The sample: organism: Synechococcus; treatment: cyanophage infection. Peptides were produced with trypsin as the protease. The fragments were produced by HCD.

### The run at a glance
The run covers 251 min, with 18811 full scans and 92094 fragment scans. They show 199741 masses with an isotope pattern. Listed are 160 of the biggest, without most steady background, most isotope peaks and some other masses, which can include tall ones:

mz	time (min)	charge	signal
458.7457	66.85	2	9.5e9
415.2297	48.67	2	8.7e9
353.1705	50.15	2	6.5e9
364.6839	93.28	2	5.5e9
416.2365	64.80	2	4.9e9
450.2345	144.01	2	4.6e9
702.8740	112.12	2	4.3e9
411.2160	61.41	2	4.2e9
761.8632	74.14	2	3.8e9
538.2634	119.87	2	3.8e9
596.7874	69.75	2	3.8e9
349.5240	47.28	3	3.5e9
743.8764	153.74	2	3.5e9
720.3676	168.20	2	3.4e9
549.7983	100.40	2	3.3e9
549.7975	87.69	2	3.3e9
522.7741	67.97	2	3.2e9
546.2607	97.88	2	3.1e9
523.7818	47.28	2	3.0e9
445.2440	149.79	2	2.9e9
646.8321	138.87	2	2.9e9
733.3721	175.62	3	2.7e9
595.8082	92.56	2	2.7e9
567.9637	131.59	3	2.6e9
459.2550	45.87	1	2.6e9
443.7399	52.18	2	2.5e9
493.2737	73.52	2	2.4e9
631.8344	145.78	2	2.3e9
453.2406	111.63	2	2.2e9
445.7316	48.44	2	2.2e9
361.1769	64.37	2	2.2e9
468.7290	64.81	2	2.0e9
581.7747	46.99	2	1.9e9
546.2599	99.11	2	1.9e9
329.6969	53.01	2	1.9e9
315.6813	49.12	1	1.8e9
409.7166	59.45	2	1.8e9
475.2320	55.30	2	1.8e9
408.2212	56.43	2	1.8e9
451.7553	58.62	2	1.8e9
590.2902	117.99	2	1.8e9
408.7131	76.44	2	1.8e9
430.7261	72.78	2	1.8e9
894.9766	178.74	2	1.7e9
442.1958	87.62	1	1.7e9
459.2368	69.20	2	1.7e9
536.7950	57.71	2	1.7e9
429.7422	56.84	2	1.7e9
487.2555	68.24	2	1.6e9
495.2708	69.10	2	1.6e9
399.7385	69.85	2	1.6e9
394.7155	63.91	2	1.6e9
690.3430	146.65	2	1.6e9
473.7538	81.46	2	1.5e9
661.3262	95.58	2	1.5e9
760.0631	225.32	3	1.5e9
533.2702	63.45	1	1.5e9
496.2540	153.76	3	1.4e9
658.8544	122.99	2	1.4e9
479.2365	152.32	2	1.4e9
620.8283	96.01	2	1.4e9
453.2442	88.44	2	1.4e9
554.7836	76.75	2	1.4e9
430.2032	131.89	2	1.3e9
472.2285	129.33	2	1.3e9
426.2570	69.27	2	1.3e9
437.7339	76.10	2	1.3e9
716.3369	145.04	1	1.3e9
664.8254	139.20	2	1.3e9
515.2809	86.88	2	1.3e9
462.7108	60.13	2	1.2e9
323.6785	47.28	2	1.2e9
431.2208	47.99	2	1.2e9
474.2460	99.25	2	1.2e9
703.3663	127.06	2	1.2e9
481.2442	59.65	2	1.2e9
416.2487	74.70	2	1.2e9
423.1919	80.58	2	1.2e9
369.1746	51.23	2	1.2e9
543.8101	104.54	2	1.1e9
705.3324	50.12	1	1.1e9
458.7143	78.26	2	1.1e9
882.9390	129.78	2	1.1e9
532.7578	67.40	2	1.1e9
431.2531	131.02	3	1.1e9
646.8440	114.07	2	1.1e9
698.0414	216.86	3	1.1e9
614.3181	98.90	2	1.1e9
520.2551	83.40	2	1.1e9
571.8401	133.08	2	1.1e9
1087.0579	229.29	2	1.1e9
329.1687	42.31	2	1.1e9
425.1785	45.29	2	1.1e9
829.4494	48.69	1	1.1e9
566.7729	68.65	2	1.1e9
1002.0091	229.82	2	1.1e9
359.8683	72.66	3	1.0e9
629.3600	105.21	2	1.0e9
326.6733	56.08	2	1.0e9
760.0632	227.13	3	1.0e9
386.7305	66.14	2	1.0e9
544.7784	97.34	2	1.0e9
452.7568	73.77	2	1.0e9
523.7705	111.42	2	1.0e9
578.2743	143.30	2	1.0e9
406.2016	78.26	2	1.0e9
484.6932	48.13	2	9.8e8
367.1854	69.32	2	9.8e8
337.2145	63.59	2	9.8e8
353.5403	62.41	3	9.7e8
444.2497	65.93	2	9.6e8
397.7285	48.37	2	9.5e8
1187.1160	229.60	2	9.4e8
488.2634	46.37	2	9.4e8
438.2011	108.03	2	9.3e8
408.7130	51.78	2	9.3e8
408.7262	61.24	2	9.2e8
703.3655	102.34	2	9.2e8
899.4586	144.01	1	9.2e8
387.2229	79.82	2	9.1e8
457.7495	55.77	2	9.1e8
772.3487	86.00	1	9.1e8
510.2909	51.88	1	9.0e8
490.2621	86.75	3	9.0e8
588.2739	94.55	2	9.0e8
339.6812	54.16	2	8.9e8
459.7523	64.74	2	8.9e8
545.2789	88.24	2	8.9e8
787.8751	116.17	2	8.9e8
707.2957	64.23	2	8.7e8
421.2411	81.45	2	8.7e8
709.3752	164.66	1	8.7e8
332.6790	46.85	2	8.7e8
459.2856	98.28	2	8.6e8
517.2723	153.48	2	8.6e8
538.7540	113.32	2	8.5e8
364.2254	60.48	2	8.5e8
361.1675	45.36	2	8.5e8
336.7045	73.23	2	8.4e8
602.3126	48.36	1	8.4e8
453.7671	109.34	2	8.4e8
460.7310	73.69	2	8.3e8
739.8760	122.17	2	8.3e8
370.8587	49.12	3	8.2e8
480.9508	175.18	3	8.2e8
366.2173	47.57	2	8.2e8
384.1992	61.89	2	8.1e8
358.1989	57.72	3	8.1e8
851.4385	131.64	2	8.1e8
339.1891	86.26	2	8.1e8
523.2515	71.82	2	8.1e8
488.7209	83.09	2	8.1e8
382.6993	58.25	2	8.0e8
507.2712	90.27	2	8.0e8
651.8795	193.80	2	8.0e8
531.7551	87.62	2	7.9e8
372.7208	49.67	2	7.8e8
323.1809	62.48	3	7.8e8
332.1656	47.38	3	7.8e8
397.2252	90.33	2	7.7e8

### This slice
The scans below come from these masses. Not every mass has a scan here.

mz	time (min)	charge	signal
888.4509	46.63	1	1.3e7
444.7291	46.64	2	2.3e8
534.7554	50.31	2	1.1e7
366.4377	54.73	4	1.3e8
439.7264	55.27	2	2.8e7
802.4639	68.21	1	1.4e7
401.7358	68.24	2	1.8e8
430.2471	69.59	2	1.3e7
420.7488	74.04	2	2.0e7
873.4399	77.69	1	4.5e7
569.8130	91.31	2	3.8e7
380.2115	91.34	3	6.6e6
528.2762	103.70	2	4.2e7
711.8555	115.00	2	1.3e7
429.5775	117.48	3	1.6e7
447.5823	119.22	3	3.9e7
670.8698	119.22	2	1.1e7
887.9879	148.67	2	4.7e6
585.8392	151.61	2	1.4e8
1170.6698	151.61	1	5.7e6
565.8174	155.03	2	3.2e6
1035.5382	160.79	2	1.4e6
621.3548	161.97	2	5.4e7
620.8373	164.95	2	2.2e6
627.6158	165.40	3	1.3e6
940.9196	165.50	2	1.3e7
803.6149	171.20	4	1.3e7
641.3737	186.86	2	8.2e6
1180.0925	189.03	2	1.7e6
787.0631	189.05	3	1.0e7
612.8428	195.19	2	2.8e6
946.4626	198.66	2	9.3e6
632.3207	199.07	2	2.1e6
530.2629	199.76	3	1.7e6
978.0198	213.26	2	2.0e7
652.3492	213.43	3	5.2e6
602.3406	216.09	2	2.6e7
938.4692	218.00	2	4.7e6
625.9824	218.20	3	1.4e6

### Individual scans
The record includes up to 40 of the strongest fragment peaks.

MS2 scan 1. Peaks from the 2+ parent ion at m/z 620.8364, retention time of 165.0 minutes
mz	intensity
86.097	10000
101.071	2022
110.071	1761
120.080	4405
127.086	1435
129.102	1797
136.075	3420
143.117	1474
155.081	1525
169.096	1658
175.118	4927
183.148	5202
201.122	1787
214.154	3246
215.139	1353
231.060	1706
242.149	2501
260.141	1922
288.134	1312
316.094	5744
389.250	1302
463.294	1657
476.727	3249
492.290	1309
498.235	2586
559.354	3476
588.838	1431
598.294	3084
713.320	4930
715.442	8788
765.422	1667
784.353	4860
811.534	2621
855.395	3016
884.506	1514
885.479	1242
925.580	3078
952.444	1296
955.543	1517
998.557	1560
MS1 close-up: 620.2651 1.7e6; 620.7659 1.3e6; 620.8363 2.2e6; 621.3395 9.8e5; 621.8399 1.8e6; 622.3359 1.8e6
Likeliest peptide: [-17.0265]-QGM[+15.9949]PIGVAVTLR [0.90]
Ions assigned: 175.12: y1+; 389.25: y3+; 559.35: y5+; 715.44: y7+; 925.58: y9+; 463.29: y9++; 316.09: b3+; 588.84: precursor-CH4SO++; 86.10: imm(L/I); 101.07: imm(Q)

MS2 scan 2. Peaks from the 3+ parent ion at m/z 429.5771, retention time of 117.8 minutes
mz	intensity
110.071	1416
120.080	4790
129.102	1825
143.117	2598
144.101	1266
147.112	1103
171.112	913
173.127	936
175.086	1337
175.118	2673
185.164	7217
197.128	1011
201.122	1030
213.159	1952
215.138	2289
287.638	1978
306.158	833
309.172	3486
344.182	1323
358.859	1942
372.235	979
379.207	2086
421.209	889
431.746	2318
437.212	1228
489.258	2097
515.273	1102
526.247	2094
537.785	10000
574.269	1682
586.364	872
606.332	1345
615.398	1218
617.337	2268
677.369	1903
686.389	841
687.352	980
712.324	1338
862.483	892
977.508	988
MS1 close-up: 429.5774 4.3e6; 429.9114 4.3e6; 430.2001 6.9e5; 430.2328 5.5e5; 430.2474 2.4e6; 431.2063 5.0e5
Likeliest peptide: LVPDK[+57.0215]ANLGFR [0.90]
Ions assigned: 175.12: y1+; 379.21: y3+; 606.33: y5+; 677.37: y6+; 862.48: y7+; 431.75: y7++; 977.51: y8+; 489.26: y8++; 537.79: y9++; 358.86: y9+++; 213.16: b2+; 185.16: a2+; 143.12: LG-CO internal; 171.11: LG internal; 197.13: VP internal; 120.08: imm(F)

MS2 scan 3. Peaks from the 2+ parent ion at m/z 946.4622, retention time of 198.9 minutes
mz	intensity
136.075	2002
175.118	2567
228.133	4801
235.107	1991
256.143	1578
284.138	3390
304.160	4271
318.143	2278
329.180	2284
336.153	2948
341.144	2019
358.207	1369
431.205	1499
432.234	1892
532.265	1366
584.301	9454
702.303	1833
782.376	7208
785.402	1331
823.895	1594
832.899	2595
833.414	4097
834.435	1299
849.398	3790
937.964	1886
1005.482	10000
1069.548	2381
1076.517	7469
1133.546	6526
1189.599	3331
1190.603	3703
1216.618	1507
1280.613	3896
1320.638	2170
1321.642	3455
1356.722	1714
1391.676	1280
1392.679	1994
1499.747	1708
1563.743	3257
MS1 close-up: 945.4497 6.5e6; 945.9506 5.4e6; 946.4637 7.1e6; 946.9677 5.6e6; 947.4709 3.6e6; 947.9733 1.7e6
Likeliest peptide: VQTPWFGAGVGM[+15.9949]NVAWR [0.99]
Ions assigned: 175.12: y1+; 432.23: y3+; 849.40: y7+; 1005.48: y9+; 1076.52: y10+; 1133.55: y11+; 1280.61: y12+; 1563.74: y14+; 782.38: y14++; 832.90: y15++; 228.13: b2+; 329.18: b3+; 785.40: y7-CH4SO+; 1069.55: y11-CH4SO+; 1216.62: y12-CH4SO+; 1499.75: y14-CH4SO+; 823.90: y15-H2O++; 256.14: PW-CO internal; 284.14: PW internal; 431.21: PWF internal
Probably mixed in: YATYAMLAGDTSILDER (2+), giving 235.11: b2+; 304.16: y2+; 336.15: b3+; 1189.60: y11+; 1320.64: y12+; 1391.68: y13+

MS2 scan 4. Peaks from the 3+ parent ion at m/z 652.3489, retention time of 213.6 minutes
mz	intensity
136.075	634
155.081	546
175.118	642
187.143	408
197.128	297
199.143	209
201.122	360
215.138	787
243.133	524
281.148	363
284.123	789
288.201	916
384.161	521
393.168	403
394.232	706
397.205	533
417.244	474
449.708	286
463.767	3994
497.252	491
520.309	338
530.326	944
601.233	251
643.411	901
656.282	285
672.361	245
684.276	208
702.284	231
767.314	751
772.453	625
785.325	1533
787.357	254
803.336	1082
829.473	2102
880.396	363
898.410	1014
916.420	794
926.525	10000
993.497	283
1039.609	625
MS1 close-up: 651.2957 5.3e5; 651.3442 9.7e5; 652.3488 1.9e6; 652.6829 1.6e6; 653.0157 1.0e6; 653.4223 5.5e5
Likeliest peptide: IEDAGDTTLLPGELIELR [0.99]
Ions assigned: 175.12: y1+; 288.20: y2+; 417.24: y3+; 530.33: y4+; 643.41: y5+; 772.45: y6+; 829.47: y7+; 926.53: y8+; 463.77: y8++; 1039.61: y9+; 520.31: y9++; 243.13: b2+; 702.28: b7+; 803.34: b8+; 916.42: b9+; 684.28: b7-H2O+; 785.33: b8-H2O+; 898.41: b9-H2O+; 215.14: a2+; 155.08: PG internal; 284.12: PGE internal; 397.21: LPGE internal

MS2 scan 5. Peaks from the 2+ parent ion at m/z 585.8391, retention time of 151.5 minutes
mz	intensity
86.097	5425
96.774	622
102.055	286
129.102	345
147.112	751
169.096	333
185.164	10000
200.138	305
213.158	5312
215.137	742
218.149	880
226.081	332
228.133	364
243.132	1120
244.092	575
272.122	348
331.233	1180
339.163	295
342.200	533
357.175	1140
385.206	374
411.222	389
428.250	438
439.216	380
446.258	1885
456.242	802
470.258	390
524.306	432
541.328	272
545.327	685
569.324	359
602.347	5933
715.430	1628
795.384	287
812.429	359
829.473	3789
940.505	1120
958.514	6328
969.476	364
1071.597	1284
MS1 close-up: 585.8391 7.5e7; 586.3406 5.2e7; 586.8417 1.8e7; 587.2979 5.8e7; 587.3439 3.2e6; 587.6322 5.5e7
Likeliest peptide: VLENLGVDLAK [0.99]
Ions assigned: 147.11: y1+; 218.15: y2+; 331.23: y3+; 446.26: y4+; 545.33: y5+; 602.35: y6+; 715.43: y7+; 829.47: y8+; 958.51: y9+; 1071.60: y10+; 213.16: b2+; 342.20: b3+; 456.24: b4+; 569.32: b5+; 129.10: y1-H2O+; 200.14: y2-H2O+; 428.25: y4-H2O+; 940.51: y9-H2O+; 439.22: b4-NH3+; 185.16: a2+; 541.33: a5+; 215.14: LE-CO internal; 226.08: EN-H2O internal; 228.13: NL internal; 243.13: LE internal; 244.09: EN internal; 272.12: GVD internal; 339.16: LEN-H2O internal; 357.18: LEN internal; 385.21: LGVD internal; 470.26: LENL internal; 86.10: imm(L/I); 102.06: imm(E)

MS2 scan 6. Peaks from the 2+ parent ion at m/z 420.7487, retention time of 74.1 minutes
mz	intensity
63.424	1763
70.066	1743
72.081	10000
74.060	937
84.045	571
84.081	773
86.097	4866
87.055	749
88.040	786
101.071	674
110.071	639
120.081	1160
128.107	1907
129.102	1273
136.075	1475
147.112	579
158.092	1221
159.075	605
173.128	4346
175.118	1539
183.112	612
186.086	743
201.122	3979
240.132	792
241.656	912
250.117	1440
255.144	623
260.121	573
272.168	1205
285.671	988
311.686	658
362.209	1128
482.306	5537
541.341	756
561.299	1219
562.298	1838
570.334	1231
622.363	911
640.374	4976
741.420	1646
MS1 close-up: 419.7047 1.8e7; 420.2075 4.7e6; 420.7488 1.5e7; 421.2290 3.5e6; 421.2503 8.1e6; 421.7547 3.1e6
Likeliest peptide: VTGTPIPR [0.99]
Ions assigned: 175.12: y1+; 272.17: y2+; 482.31: y4+; 241.66: y4++; 640.37: y6+; 741.42: y7+; 201.12: b2+; 158.09: y1-NH3+; 255.14: y2-NH3+; 622.36: y6-H2O+; 311.69: y6-H2O++; 362.21: y7-H2O++; 183.11: b2-H2O+; 240.13: b3-H2O+; 173.13: a2+; 159.08: TG internal; 260.12: TGT internal; 70.07: imm(P); 72.08: imm(V); 74.06: imm(T); 86.10: imm(L/I)

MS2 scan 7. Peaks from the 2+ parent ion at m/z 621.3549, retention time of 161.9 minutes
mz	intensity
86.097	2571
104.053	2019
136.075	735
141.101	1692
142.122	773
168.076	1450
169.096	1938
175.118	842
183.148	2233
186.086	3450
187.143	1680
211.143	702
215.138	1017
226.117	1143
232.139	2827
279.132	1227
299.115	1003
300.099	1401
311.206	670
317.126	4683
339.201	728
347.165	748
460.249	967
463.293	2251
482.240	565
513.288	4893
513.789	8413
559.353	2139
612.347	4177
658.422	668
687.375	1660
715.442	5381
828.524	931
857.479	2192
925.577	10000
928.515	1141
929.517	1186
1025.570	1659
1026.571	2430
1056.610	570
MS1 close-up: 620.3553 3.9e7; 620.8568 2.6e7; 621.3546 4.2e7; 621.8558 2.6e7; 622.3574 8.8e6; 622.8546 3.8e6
Relative to scan 1, this peptide measures about 1.04 Da heavier. Shared peaks include that scan's y1+, y5+, y7+, y9+ and y9++. Shifted by that mass: that scan's b3+ to 317.13.
Likeliest peptide: QGMPIGVAVTLR [0.99]
Ions assigned: 175.12: y1+; 559.35: y5+; 658.42: y6+; 715.44: y7+; 828.52: y8+; 925.58: y9+; 463.29: y9++; 1056.61: y10+; 186.09: b2+; 317.13: b3+; 168.08: b2-H2O+; 299.12: b3-H2O+; 300.10: b3-NH3+; 612.35: precursor-H2O++; 183.15: PI-CO internal; 187.14: TL-CO internal; 211.14: PI internal; 215.14: TL internal; 86.10: imm(L/I); 104.05: imm(M)

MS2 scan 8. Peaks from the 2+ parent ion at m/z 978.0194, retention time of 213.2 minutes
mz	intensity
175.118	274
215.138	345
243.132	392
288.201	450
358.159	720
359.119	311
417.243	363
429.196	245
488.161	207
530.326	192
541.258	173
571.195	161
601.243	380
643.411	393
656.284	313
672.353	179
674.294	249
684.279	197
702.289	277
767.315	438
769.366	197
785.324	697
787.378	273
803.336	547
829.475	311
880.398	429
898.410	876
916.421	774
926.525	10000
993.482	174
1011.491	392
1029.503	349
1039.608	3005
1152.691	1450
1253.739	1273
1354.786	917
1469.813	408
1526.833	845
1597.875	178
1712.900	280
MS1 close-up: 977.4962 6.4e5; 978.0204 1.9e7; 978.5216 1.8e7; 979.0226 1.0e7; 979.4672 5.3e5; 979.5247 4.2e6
The same neutral mass as scan 4, at another charge and at about the same time. Shared peaks include scan 4's y1+, y2+, y3+, y4+, y5+, y7+, y8+ and y9+.
Likeliest peptide: IEDAGDTTLLPGELIELR [0.99]
Ions assigned: 175.12: y1+; 288.20: y2+; 417.24: y3+; 530.33: y4+; 643.41: y5+; 829.48: y7+; 926.53: y8+; 1039.61: y9+; 1152.69: y10+; 1253.74: y11+; 1354.79: y12+; 1469.81: y13+; 1526.83: y14+; 1597.88: y15+; 1712.90: y16+; 243.13: b2+; 358.16: b3+; 429.20: b4+; 601.24: b6+; 702.29: b7+; 803.34: b8+; 916.42: b9+; 1029.50: b10+; 684.28: b7-H2O+; 785.32: b8-H2O+; 898.41: b9-H2O+; 1011.49: b10-H2O+; 215.14: a2+; 674.29: a7+; 359.12: DAGD internal

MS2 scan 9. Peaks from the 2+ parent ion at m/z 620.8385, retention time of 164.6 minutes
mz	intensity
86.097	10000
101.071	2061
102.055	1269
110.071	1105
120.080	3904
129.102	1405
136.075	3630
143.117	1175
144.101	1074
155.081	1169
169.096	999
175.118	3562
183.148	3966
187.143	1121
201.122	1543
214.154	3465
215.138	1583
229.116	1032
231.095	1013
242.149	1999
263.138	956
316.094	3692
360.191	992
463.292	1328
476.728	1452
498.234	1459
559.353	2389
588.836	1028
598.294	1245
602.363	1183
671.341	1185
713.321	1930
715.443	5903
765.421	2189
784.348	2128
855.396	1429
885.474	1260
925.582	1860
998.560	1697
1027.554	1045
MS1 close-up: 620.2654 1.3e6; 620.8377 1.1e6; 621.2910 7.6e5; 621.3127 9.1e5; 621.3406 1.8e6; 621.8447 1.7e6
The same precursor as scan 1 and at about the same time. Shared peaks include that scan's b3+, y1+, y5+, y7+, y9+ and y9++.
Likeliest peptide: [-17.0265]-QGM[+15.9949]PIGVAVTLR [0.90]
Ions assigned: 175.12: y1+; 559.35: y5+; 715.44: y7+; 925.58: y9+; 463.29: y9++; 316.09: b3+; 588.84: precursor-CH4SO++; 86.10: imm(L/I); 101.07: imm(Q)

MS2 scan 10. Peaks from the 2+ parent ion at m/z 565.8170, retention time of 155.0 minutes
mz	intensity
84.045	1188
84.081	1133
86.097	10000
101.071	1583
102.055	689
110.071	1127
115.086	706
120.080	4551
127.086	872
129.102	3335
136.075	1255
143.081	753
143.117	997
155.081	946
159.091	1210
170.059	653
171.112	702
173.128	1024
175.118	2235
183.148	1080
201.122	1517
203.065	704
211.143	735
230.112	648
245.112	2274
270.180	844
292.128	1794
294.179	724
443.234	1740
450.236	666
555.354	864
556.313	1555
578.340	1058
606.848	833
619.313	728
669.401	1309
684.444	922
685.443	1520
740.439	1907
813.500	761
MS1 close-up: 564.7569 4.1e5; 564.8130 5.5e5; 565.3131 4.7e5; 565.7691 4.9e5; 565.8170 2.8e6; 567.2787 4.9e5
Likeliest peptide: SGFVALIGRPN [0.99]
Ions assigned: 230.11: y2+; 443.23: y4+; 556.31: y5+; 669.40: y6+; 740.44: y7+; 292.13: b3+; 86.10: imm(L/I); 120.08: imm(F)

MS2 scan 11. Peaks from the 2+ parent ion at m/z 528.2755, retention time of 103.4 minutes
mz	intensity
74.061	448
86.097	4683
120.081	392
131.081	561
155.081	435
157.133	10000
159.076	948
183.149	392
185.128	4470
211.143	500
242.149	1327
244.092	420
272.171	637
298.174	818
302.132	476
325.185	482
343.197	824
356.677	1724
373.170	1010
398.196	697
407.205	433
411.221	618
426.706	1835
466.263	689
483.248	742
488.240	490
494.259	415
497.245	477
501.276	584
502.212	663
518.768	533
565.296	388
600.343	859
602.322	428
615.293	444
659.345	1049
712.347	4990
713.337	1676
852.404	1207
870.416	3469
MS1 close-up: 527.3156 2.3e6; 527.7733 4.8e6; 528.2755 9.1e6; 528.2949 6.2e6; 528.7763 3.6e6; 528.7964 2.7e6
Likeliest peptide: no peptide assigned

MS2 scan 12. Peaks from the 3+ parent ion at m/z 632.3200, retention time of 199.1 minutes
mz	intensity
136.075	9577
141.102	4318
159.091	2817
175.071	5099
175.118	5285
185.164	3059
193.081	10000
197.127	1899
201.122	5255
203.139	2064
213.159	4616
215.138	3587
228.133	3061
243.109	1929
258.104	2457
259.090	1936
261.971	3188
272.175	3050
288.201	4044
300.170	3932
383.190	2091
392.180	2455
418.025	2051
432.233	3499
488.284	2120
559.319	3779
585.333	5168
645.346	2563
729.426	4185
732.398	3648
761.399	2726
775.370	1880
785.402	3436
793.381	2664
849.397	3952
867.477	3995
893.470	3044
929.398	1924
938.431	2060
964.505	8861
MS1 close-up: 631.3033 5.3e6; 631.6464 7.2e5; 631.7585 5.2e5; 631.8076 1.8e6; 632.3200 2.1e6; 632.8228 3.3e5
Likeliest peptide: VQTPWFGAGVGM[+15.9949]NVAWR picked at isotope +3 [0.70] or none of these [0.30]
Ions assigned: 175.12: y1+; 432.23: y3+; 645.35: y5+; 849.40: y7+; 228.13: b2+; 785.40: y7-CH4SO+; 159.09: imm(W)

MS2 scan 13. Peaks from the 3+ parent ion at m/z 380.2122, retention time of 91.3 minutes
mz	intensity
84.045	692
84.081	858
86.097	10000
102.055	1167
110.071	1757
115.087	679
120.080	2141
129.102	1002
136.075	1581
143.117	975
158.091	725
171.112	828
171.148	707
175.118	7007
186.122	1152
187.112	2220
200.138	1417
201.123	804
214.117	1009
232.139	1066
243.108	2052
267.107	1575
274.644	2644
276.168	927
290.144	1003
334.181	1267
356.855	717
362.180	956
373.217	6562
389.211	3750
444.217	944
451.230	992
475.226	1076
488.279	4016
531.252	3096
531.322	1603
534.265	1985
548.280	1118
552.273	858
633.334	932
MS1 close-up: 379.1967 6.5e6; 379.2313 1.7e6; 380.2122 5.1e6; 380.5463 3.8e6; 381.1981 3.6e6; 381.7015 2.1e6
Likeliest peptide: HELATVVVDR [0.99]
Ions assigned: 175.12: y1+; 290.14: y2+; 389.21: y3+; 488.28: y4+; 267.11: b2+; 451.23: b4+; 552.27: b5+; 158.09: y1-NH3+; 362.18: b3-H2O+; 534.27: b5-H2O+; 633.33: b6-H2O+; 201.12: TV internal; 84.05: imm(E-H2O); 86.10: imm(L/I); 102.06: imm(E); 110.07: imm(H)

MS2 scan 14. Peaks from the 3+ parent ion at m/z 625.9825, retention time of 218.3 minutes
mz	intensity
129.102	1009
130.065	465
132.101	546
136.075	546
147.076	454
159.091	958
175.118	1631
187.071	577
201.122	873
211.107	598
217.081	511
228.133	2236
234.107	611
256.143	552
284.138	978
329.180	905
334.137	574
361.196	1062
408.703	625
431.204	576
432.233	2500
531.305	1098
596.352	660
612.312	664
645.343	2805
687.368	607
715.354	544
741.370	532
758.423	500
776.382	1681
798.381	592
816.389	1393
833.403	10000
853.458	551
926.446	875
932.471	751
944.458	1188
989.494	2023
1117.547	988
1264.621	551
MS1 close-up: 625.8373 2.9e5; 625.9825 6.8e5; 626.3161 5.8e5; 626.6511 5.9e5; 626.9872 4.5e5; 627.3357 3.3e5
Relative to scan 3, the neutral mass is about 15.98 Da lighter. Recurring here: that scan's b2+, b3+, y1+ and y3+. Shifted by that mass: that scan's y7+ to 833.40, y9+ to 989.49, y11+ to 1117.55, y12+ to 1264.62.
Likeliest peptide: VQTPWFGAGVGMNVAWR [0.99]
Ions assigned: 175.12: y1+; 361.20: y2+; 432.23: y3+; 531.31: y4+; 645.34: y5+; 776.38: y6+; 833.40: y7+; 932.47: y8+; 989.49: y9+; 1117.55: y11+; 1264.62: y12+; 228.13: b2+; 329.18: b3+; 612.31: b5+; 944.46: b9+; 211.11: b2-NH3+; 741.37: b6-H2O+; 798.38: b7-H2O+; 926.45: b9-H2O+; 256.14: PW-CO internal; 284.14: PW internal; 431.20: PWF internal; 159.09: imm(W)

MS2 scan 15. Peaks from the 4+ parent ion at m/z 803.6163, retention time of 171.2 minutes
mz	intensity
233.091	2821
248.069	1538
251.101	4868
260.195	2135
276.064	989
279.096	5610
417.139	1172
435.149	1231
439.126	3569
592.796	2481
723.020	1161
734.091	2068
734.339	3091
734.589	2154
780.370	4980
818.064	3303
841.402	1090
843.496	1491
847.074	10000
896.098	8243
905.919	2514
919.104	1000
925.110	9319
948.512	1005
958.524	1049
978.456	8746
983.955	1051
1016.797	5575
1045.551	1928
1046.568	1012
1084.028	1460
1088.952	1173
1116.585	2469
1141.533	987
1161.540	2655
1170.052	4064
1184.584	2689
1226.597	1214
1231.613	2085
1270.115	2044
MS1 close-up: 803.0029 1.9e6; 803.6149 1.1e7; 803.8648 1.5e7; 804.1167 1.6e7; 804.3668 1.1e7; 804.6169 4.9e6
Likeliest peptide: YDC[+57.0215]SFSLGDSLRPGC[+57.0215]QHDASDAAQLAELK [0.99]
Ions assigned: 260.20: y2+; 843.50: y8+; 958.52: y9+; 1045.55: y10+; 1116.59: y11+; 1231.61: y12+; 905.92: y17++; 1084.03: y20++; 723.02: y20+++; 1141.53: y21++; 1170.05: y22++; 780.37: y22+++; 1226.60: y23++; 818.06: y23+++; 1270.12: y24++; 847.07: y24+++; 896.10: y25+++; 925.11: y26+++; 978.46: y27+++; 734.09: y27++++; 1016.80: y28+++; 279.10: b2+; 439.13: b3+; 1161.54: y22-NH3++; 251.10: a2+; 248.07: C[+57.0215]S internal; 276.06: DC[+57.0215] internal; 734.34: y27++++ iso1; 734.59: y27++++ iso2

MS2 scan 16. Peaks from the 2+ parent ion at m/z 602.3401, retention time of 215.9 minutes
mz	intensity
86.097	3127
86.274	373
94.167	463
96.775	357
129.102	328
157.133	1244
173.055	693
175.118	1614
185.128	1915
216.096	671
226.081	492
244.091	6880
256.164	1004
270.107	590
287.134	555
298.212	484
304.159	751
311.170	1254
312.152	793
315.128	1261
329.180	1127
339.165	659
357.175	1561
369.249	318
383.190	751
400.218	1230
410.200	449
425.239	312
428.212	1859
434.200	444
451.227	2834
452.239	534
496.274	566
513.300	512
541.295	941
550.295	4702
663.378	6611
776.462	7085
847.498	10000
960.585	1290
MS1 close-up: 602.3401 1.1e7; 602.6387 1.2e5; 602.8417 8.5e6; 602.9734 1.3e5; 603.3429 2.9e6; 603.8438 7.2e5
Likeliest peptide: GDALALLVFER [0.99]
Ions assigned: 175.12: y1+; 304.16: y2+; 451.23: y3+; 550.30: y4+; 663.38: y5+; 776.46: y6+; 847.50: y7+; 960.59: y8+; 173.06: b2+; 244.09: b3+; 357.18: b4+; 428.21: b5+; 541.30: b6+; 287.13: y2-NH3+; 434.20: y3-NH3+; 226.08: b3-H2O+; 339.17: b4-H2O+; 410.20: b5-H2O+; 216.10: a3+; 329.18: a4+; 400.22: a5+; 513.30: a6+; 157.13: AL-CO internal; 185.13: AL internal; 256.16: ALA internal; 298.21: LAL internal; 369.25: ALAL internal; 86.10: imm(L/I)

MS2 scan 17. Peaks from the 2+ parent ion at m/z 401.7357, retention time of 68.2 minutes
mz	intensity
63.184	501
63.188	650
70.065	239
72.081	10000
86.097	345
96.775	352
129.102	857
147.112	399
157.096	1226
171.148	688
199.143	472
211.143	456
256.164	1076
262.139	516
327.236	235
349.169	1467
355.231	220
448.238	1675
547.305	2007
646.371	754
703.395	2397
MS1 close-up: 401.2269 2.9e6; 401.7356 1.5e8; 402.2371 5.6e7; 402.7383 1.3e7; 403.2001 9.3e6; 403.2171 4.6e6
Likeliest peptide: VGVVVSDK [0.99]
Ions assigned: 147.11: y1+; 262.14: y2+; 349.17: y3+; 448.24: y4+; 547.31: y5+; 646.37: y6+; 703.40: y7+; 157.10: b2+; 256.16: b3+; 355.23: b4+; 129.10: a2+; 327.24: a4+; 171.15: VV-CO internal; 199.14: VV internal; 72.08: imm(V)

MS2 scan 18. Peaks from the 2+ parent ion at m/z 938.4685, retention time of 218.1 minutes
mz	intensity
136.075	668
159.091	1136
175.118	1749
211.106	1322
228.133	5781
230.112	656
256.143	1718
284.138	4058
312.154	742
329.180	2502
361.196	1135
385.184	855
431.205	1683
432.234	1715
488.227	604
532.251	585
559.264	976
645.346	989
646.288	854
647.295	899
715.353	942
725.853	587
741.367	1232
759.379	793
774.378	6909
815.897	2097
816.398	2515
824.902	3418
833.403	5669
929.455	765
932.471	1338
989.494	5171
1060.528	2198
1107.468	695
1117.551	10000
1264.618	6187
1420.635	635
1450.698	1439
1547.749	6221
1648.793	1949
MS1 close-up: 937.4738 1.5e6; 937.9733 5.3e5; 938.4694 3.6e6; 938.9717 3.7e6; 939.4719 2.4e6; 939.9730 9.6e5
Same neutral mass as scan 14, at another charge and at about the same time. The peaks in common include that scan's y2+, y3+, y5+, y7+, y8+, y9+, y11+ and y12+.
Likeliest peptide: VQTPWFGAGVGMNVAWR [0.99]
Ions assigned: 175.12: y1+; 361.20: y2+; 432.23: y3+; 645.35: y5+; 833.40: y7+; 932.47: y8+; 989.49: y9+; 1060.53: y10+; 1117.55: y11+; 1264.62: y12+; 1450.70: y13+; 725.85: y13++; 1547.75: y14+; 774.38: y14++; 1648.79: y15+; 824.90: y15++; 228.13: b2+; 329.18: b3+; 759.38: b6+; 816.40: b7+; 815.90: y15-H2O++; 211.11: b2-NH3+; 312.15: b3-NH3+; 741.37: b6-H2O+; 929.46: precursor-H2O++; 230.11: QT internal; 256.14: PW-CO internal; 284.14: PW internal; 385.18: TPW internal; 431.21: PWF internal; 488.23: PWFG internal; 532.25: TPWF internal; 559.26: PWFGA internal; 159.09: imm(W)

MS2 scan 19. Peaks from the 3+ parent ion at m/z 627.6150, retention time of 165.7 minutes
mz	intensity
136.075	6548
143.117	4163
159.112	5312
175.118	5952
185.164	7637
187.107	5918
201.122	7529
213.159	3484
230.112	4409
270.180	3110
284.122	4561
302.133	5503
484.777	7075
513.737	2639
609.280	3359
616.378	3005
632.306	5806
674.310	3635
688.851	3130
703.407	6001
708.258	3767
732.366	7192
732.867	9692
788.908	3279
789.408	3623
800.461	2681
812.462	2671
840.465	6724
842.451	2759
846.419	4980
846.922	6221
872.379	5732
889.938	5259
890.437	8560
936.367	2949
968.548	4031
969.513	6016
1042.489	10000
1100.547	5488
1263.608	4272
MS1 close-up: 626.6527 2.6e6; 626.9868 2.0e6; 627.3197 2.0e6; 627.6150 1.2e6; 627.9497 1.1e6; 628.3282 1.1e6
Likeliest peptide: QGDPIYLSADLEDEC[+57.0215]R [0.45] or QGDPLYLSADLEDEC[+57.0215]R [0.45]
Mass alone cannot separate the I and L versions.
Ions assigned for the first candidate: 175.12: y1+; 708.26: y5+; 936.37: y7+; 674.31: b6+; 1042.49: b10-H2O+; 136.08: imm(Y)

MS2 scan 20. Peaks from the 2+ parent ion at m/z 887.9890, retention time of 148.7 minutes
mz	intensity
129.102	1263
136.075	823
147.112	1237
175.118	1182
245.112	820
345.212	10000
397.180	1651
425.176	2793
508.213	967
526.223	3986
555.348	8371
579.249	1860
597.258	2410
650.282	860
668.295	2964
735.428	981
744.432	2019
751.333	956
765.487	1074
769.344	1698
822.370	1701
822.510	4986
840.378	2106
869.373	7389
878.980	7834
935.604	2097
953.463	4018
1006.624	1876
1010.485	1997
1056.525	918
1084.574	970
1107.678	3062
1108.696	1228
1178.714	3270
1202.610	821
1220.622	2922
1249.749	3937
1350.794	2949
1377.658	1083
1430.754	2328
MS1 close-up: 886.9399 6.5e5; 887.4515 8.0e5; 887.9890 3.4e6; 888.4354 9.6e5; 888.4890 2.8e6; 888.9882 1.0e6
Likeliest peptide: TADHTAATAIGPIPLPTK [0.99]
Ions assigned: 147.11: y1+; 345.21: y3+; 555.35: y5+; 765.49: y7+; 822.51: y8+; 1006.62: y10+; 1107.68: y11+; 1178.71: y12+; 1249.75: y13+; 1350.79: y14+; 744.43: y15++; 425.18: b4+; 526.22: b5+; 597.26: b6+; 668.30: b7+; 769.34: b8+; 840.38: b9+; 953.46: b10+; 1010.49: b11+; 1220.62: b13+; 1430.75: b15+; 129.10: y1-H2O+; 735.43: y15-H2O++; 508.21: b5-H2O+; 579.25: b6-H2O+; 650.28: b7-H2O+; 751.33: b8-H2O+; 822.37: b9-H2O+; 1202.61: b13-H2O+; 397.18: a4+; 878.98: precursor-H2O++

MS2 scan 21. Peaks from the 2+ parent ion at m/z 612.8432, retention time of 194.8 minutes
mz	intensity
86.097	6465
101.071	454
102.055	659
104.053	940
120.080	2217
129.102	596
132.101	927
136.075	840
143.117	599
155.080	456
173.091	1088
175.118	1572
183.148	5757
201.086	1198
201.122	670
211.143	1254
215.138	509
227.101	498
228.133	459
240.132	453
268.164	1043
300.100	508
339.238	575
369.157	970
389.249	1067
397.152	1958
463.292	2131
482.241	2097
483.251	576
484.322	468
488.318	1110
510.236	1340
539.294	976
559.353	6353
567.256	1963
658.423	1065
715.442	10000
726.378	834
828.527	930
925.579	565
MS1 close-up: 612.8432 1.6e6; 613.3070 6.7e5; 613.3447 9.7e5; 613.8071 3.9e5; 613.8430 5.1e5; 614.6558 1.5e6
Compared with scan 1, this peptide measures about 15.99 Da lighter. Recurring here: that scan's y1+, y3+, y5+, y7+, y9+ and y9++. Shifted by that mass: that scan's b3+ to 300.10.
Likeliest peptide: [-17.0265]-QGMPIGVAVTLR [0.99]
Ions assigned: 175.12: y1+; 389.25: y3+; 488.32: y4+; 559.35: y5+; 658.42: y6+; 715.44: y7+; 828.53: y8+; 925.58: y9+; 463.29: y9++; 300.10: b3+; 397.15: b4+; 510.24: b5+; 567.26: b6+; 369.16: a4+; 482.24: a5+; 183.15: PI-CO internal; 201.12: VT internal; 211.14: PI internal; 215.14: TL internal; 228.13: GVA internal; 268.16: PIG internal; 86.10: imm(L/I); 101.07: imm(Q); 104.05: imm(M)

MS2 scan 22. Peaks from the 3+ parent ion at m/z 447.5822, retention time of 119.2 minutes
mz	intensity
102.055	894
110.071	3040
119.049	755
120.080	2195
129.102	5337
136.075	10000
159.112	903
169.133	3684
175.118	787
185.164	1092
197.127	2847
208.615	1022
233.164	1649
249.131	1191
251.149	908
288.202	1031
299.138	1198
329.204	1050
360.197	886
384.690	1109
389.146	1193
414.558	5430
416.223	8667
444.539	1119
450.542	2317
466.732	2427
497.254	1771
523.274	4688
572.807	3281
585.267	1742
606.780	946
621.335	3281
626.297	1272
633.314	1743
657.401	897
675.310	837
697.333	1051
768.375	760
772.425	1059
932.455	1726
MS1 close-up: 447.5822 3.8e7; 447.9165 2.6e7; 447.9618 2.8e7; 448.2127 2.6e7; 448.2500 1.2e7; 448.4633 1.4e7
Likeliest peptide: VPVIC[+57.0215]DLKPSGR [0.99]
Ions assigned: 175.12: y1+; 416.22: y4+; 208.62: y4++; 657.40: y6+; 329.20: y6++; 772.43: y7+; 932.46: y8+; 466.73: y8++; 523.27: y9++; 572.81: y10++; 621.34: y11++; 414.56: y11+++; 197.13: b2+; 169.13: a2+; 389.15: IC[+57.0215]D internal; 585.27: PVIC[+57.0215]D internal

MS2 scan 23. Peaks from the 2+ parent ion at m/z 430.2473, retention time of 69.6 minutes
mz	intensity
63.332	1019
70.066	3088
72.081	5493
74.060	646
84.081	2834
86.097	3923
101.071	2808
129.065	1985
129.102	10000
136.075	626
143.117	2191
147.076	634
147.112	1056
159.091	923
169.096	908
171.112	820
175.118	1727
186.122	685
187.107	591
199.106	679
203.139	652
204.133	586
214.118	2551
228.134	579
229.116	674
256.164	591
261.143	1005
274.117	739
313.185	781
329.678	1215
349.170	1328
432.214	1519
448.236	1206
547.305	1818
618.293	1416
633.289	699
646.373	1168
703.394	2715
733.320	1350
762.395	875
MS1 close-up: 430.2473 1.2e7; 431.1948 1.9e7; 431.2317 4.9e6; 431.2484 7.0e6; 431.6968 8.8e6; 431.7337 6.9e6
Relative to scan 17, this peptide measures about 57.02 Da heavier. The peaks in common include scan 17's y1+, y3+, y4+, y5+, y6+ and y7+. Shifted by that mass: that scan's b2+ to 214.12, b3+ to 313.19.
Likeliest peptide: [+57.0215]-VGVVVSDK [0.85] or none of these [0.15]
Ions assigned: 147.11: y1+; 349.17: y3+; 448.24: y4+; 547.31: y5+; 646.37: y6+; 703.39: y7+; 214.12: b2+; 313.19: b3+; 129.10: a1+; 186.12: a2+; 169.10: VS-H2O internal; 187.11: VS internal; 256.16: GVV internal; 72.08: imm(V); 84.08: imm(K-NH3)

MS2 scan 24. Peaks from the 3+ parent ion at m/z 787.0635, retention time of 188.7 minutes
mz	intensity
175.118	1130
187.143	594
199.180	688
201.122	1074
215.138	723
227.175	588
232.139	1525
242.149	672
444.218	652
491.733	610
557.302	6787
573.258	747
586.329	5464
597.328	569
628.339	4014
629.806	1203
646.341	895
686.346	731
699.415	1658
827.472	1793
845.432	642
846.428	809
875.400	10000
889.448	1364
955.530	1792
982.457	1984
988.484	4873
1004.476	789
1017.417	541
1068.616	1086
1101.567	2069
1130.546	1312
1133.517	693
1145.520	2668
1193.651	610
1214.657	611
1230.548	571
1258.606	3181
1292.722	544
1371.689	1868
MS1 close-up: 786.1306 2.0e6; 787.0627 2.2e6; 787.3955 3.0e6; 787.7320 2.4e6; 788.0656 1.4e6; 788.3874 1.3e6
Likeliest peptide: KFGYTGEQAYLLLSC[+57.0215]APVEGR [0.90]
Ions assigned: 175.12: y1+; 232.14: y2+; 557.30: y5+; 628.34: y6+; 875.40: y8+; 988.48: y9+; 1101.57: y10+; 1214.66: y11+; 982.46: b9+; 491.73: b9++; 1145.52: b10+; 573.26: b10++; 1258.61: b11+; 629.81: b11++; 1371.69: b12+; 686.35: b12++; 199.18: LL-CO internal; 201.12: LS internal; 227.18: LL internal

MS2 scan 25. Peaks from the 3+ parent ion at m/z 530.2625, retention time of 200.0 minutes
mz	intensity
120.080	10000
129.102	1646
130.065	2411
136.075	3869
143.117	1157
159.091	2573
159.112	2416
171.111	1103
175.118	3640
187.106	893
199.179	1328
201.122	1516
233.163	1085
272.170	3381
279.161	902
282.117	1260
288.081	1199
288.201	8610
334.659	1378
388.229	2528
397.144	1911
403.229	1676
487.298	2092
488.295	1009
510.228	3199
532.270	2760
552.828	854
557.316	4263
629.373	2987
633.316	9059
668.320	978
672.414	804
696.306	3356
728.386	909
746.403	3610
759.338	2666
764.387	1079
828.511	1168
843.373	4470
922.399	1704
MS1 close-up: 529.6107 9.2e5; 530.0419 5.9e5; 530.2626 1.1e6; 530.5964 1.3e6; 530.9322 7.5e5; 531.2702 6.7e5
Likeliest peptide: [+57.0215]-SHDLWFLTEDIR [0.50] or SH[+57.0215]DLWFLTEDIR [0.20] or none of these [0.30]
These differ only in where the modification sits.
Ions assigned for the first candidate: 175.12: y1+; 288.20: y2+; 403.23: y3+; 532.27: y4+; 633.32: y5+; 746.40: y6+; 282.12: b2+; 397.14: b3+; 510.23: b4+; 696.31: b5+; 843.37: b6+; 728.39: y6-H2O+; 120.08: imm(F); 159.09: imm(W)

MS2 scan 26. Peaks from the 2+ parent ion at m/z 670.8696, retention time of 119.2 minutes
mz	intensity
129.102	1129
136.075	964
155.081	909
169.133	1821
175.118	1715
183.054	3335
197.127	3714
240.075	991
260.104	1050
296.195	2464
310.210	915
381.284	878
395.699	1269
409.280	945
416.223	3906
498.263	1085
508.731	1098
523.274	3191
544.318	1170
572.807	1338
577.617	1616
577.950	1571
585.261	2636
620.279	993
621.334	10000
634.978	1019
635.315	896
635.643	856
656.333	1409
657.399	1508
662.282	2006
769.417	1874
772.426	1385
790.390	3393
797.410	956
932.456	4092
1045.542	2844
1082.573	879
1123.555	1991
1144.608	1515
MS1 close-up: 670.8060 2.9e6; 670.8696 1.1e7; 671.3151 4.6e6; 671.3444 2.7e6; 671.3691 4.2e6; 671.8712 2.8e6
The same neutral mass as scan 22, in a different charge state and at about the same time. Recurring here: that scan's y1+, y4+, y6+, y7+, y8+, y9++, y10++ and y11++.
Likeliest peptide: VPVIC[+57.0215]DLKPSGR [0.99]
Ions assigned: 175.12: y1+; 416.22: y4+; 544.32: y5+; 657.40: y6+; 772.43: y7+; 932.46: y8+; 1045.54: y9+; 523.27: y9++; 1144.61: y10+; 572.81: y10++; 621.33: y11++; 197.13: b2+; 296.20: b3+; 409.28: b4+; 169.13: a2+; 381.28: a4+; 310.21: PVI internal

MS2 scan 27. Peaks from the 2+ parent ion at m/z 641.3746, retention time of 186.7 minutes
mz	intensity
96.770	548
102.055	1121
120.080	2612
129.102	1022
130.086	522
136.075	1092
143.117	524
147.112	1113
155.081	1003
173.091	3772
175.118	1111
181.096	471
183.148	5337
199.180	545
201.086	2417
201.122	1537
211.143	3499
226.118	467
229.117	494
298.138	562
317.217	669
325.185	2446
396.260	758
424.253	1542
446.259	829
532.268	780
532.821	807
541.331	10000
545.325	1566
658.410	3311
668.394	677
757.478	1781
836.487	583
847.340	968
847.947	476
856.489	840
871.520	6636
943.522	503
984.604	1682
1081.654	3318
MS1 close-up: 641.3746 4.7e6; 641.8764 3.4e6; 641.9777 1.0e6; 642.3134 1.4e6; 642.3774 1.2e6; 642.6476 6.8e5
Likeliest peptide: AEPLNVIVEAVK [0.99]
Ions assigned: 147.11: y1+; 317.22: y3+; 446.26: y4+; 545.33: y5+; 658.41: y6+; 757.48: y7+; 871.52: y8+; 984.60: y9+; 1081.65: y10+; 541.33: y10++; 201.09: b2+; 298.14: b3+; 836.49: b8+; 129.10: y1-H2O+; 130.09: y1-NH3+; 532.82: y10-NH3++; 173.09: a2+; 183.15: PL-CO internal; 201.12: VE-CO internal; 211.14: PL internal; 229.12: VE internal; 325.19: PLN internal; 424.25: PLNV internal; 102.06: imm(E)

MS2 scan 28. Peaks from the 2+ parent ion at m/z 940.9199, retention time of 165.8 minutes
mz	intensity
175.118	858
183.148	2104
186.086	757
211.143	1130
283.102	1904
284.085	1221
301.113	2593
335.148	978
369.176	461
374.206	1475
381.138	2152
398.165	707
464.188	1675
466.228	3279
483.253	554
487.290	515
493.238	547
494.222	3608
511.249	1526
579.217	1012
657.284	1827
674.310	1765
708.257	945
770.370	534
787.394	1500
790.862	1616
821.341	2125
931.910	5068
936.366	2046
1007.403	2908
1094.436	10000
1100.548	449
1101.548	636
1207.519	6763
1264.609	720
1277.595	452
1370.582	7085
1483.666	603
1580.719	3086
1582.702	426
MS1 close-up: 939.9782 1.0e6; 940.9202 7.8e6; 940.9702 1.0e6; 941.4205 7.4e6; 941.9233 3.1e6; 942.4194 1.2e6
Likeliest peptide: QGDPIYLSADLEDEC[+57.0215]R [0.50] or QGDPLYLSADLEDEC[+57.0215]R [0.50]
Mass alone cannot separate the I and L versions.
Ions assigned for the first candidate: 175.12: y1+; 335.15: y2+; 464.19: y3+; 579.22: y4+; 708.26: y5+; 821.34: y6+; 936.37: y7+; 1007.40: y8+; 1094.44: y9+; 1207.52: y10+; 1370.58: y11+; 1483.67: y12+; 1580.72: y13+; 790.86: y13++; 186.09: b2+; 301.11: b3+; 398.17: b4+; 511.25: b5+; 674.31: b6+; 787.39: b7+; 283.10: b3-H2O+; 284.09: b3-NH3+; 381.14: b4-NH3+; 493.24: b5-H2O+; 494.22: b5-NH3+; 657.28: b6-NH3+; 770.37: b7-NH3+; 483.25: a5+; 931.91: precursor-H2O++; 183.15: PI-CO internal; 211.14: PI internal; 374.21: PIY internal; 487.29: PIYL internal

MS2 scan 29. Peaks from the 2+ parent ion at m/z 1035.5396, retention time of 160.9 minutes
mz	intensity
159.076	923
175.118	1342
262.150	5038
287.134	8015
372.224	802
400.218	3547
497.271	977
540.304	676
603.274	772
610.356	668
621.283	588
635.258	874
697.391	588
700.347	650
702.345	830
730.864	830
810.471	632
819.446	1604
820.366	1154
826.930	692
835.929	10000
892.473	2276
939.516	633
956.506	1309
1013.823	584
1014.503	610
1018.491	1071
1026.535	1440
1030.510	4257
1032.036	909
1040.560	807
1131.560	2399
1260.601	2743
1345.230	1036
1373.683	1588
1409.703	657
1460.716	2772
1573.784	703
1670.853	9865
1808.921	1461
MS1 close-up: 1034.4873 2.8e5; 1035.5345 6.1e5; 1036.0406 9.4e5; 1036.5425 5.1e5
Likeliest peptide: SAQLPISLETPIGKEEDSR [0.99]
Ions assigned: 175.12: y1+; 262.15: y2+; 635.26: y5+; 1030.51: y9+; 1131.56: y10+; 1260.60: y11+; 1373.68: y12+; 1460.72: y13+; 730.86: y13++; 1670.85: y15+; 835.93: y15++; 892.47: y16++; 956.51: y17++; 159.08: b2+; 287.13: b3+; 400.22: b4+; 497.27: b5+; 610.36: b6+; 697.39: b7+; 810.47: b8+; 939.52: b9+; 1040.56: b10+; 1808.92: b17+; 826.93: y15-H2O++; 372.22: a4+; 1026.54: precursor-H2O++; 540.30: PISLE internal

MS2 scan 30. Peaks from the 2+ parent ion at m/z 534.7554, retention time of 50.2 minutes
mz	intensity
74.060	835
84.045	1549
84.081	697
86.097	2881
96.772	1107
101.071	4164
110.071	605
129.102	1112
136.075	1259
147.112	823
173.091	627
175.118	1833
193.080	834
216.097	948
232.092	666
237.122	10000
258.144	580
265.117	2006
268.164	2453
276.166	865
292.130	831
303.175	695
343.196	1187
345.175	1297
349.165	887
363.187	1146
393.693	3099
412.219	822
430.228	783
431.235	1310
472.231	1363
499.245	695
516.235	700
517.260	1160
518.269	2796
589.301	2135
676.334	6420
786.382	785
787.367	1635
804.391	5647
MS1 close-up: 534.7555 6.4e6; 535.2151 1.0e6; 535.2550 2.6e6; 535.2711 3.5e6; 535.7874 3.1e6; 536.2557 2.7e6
Likeliest peptide: TYQSASGAGAR [0.99]
Ions assigned: 175.12: y1+; 303.18: y3+; 431.24: y5+; 518.27: y6+; 589.30: y7+; 676.33: y8+; 804.39: y9+; 265.12: b2+; 786.38: y9-H2O+; 787.37: y9-NH3+; 393.69: y9-H2O++; 74.06: a1+; 237.12: a2+; 216.10: QS internal; 292.13: YQ internal; 84.05: imm(Q-NH3); 101.07: imm(Q); 136.08: imm(Y)

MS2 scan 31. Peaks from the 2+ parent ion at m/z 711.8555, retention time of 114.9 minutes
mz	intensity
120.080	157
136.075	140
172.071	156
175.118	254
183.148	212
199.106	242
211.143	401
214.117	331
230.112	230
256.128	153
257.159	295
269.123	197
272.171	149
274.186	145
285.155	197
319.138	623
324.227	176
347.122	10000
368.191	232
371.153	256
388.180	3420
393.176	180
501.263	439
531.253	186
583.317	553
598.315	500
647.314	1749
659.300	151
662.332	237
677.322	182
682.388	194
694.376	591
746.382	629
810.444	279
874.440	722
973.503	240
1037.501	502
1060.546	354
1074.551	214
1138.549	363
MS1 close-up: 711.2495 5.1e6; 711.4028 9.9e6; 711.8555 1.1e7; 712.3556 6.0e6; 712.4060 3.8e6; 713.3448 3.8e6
Likeliest peptide: VGGATYQVPM[+15.9949]EVR [0.99]
Ions assigned: 175.12: y1+; 274.19: y2+; 647.31: y5+; 746.38: y6+; 874.44: y7+; 1037.50: y8+; 1138.55: y9+; 214.12: b3+; 285.16: b4+; 677.32: b7+; 257.16: y2-NH3+; 583.32: y5-CH4SO+; 682.39: y6-CH4SO+; 810.44: y7-CH4SO+; 973.50: y8-CH4SO+; 1074.55: y9-CH4SO+; 368.19: b5-H2O+; 531.25: b6-H2O+; 230.11: GAT internal; 393.18: TYQ internal; 136.08: imm(Y)

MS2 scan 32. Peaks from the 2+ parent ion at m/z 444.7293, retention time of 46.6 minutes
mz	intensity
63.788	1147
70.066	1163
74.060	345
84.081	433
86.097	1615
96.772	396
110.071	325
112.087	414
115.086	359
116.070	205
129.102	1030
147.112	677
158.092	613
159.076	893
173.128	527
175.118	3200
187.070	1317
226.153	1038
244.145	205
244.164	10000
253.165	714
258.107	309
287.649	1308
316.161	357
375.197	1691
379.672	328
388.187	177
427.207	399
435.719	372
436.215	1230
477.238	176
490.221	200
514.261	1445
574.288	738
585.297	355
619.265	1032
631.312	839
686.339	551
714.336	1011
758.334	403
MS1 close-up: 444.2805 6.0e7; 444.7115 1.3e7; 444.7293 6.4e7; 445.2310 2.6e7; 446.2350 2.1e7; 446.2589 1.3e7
Likeliest peptide: LREDAER [0.95]
Ions assigned: 175.12: y1+; 375.20: y3+; 490.22: y4+; 619.27: y5+; 388.19: y6++; 514.26: b4+; 585.30: b5+; 714.34: b6+; 158.09: y1-NH3+; 758.33: y6-NH3+; 379.67: y6-NH3++; 253.17: b2-NH3+; 686.34: a6+; 435.72: precursor-H2O++; 436.22: precursor-NH3++; 86.10: imm(L/I); 112.09: imm(R-NH3)

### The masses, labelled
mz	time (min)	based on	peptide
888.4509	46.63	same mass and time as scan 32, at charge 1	LREDAER
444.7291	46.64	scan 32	LREDAER
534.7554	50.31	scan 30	TYQSASGAGAR
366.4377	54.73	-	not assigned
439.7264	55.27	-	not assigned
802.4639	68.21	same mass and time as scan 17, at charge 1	VGVVVSDK
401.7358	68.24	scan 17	VGVVVSDK
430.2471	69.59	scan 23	[+57.0215]-VGVVVSDK
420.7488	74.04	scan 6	VTGTPIPR
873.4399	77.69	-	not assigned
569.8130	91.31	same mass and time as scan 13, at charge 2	HELATVVVDR
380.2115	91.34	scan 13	HELATVVVDR
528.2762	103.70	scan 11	not assigned
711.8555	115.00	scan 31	VGGATYQVPM[+15.9949]EVR
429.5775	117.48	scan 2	LVPDK[+57.0215]ANLGFR
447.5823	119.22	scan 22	VPVIC[+57.0215]DLKPSGR
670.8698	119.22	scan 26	VPVIC[+57.0215]DLKPSGR
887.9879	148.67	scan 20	TADHTAATAIGPIPLPTK
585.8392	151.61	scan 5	VLENLGVDLAK
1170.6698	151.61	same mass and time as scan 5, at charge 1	VLENLGVDLAK
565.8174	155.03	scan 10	SGFVALIGRPN
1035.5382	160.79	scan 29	SAQLPISLETPIGKEEDSR
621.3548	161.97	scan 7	QGMPIGVAVTLR
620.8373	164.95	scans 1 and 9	[-17.0265]-QGM[+15.9949]PIGVAVTLR
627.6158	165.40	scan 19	QGDPIYLSADLEDEC[+57.0215]R (I or L uncertain)
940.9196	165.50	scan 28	QGDPIYLSADLEDEC[+57.0215]R (I or L uncertain)
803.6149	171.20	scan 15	YDC[+57.0215]SFSLGDSLRPGC[+57.0215]QHDASDAAQLAELK
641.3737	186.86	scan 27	AEPLNVIVEAVK
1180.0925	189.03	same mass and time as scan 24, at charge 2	KFGYTGEQAYLLLSC[+57.0215]APVEGR
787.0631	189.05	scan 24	KFGYTGEQAYLLLSC[+57.0215]APVEGR
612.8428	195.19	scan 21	[-17.0265]-QGMPIGVAVTLR
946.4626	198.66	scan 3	VQTPWFGAGVGM[+15.9949]NVAWR
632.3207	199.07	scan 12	VQTPWFGAGVGM[+15.9949]NVAWR picked at isotope +3 (uncertain)
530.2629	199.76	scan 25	[+57.0215]-SHDLWFLTEDIR (uncertain)
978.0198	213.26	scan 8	IEDAGDTTLLPGELIELR
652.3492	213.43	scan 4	IEDAGDTTLLPGELIELR
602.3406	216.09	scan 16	GDALALLVFER
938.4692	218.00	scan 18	VQTPWFGAGVGMNVAWR
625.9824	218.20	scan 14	VQTPWFGAGVGMNVAWR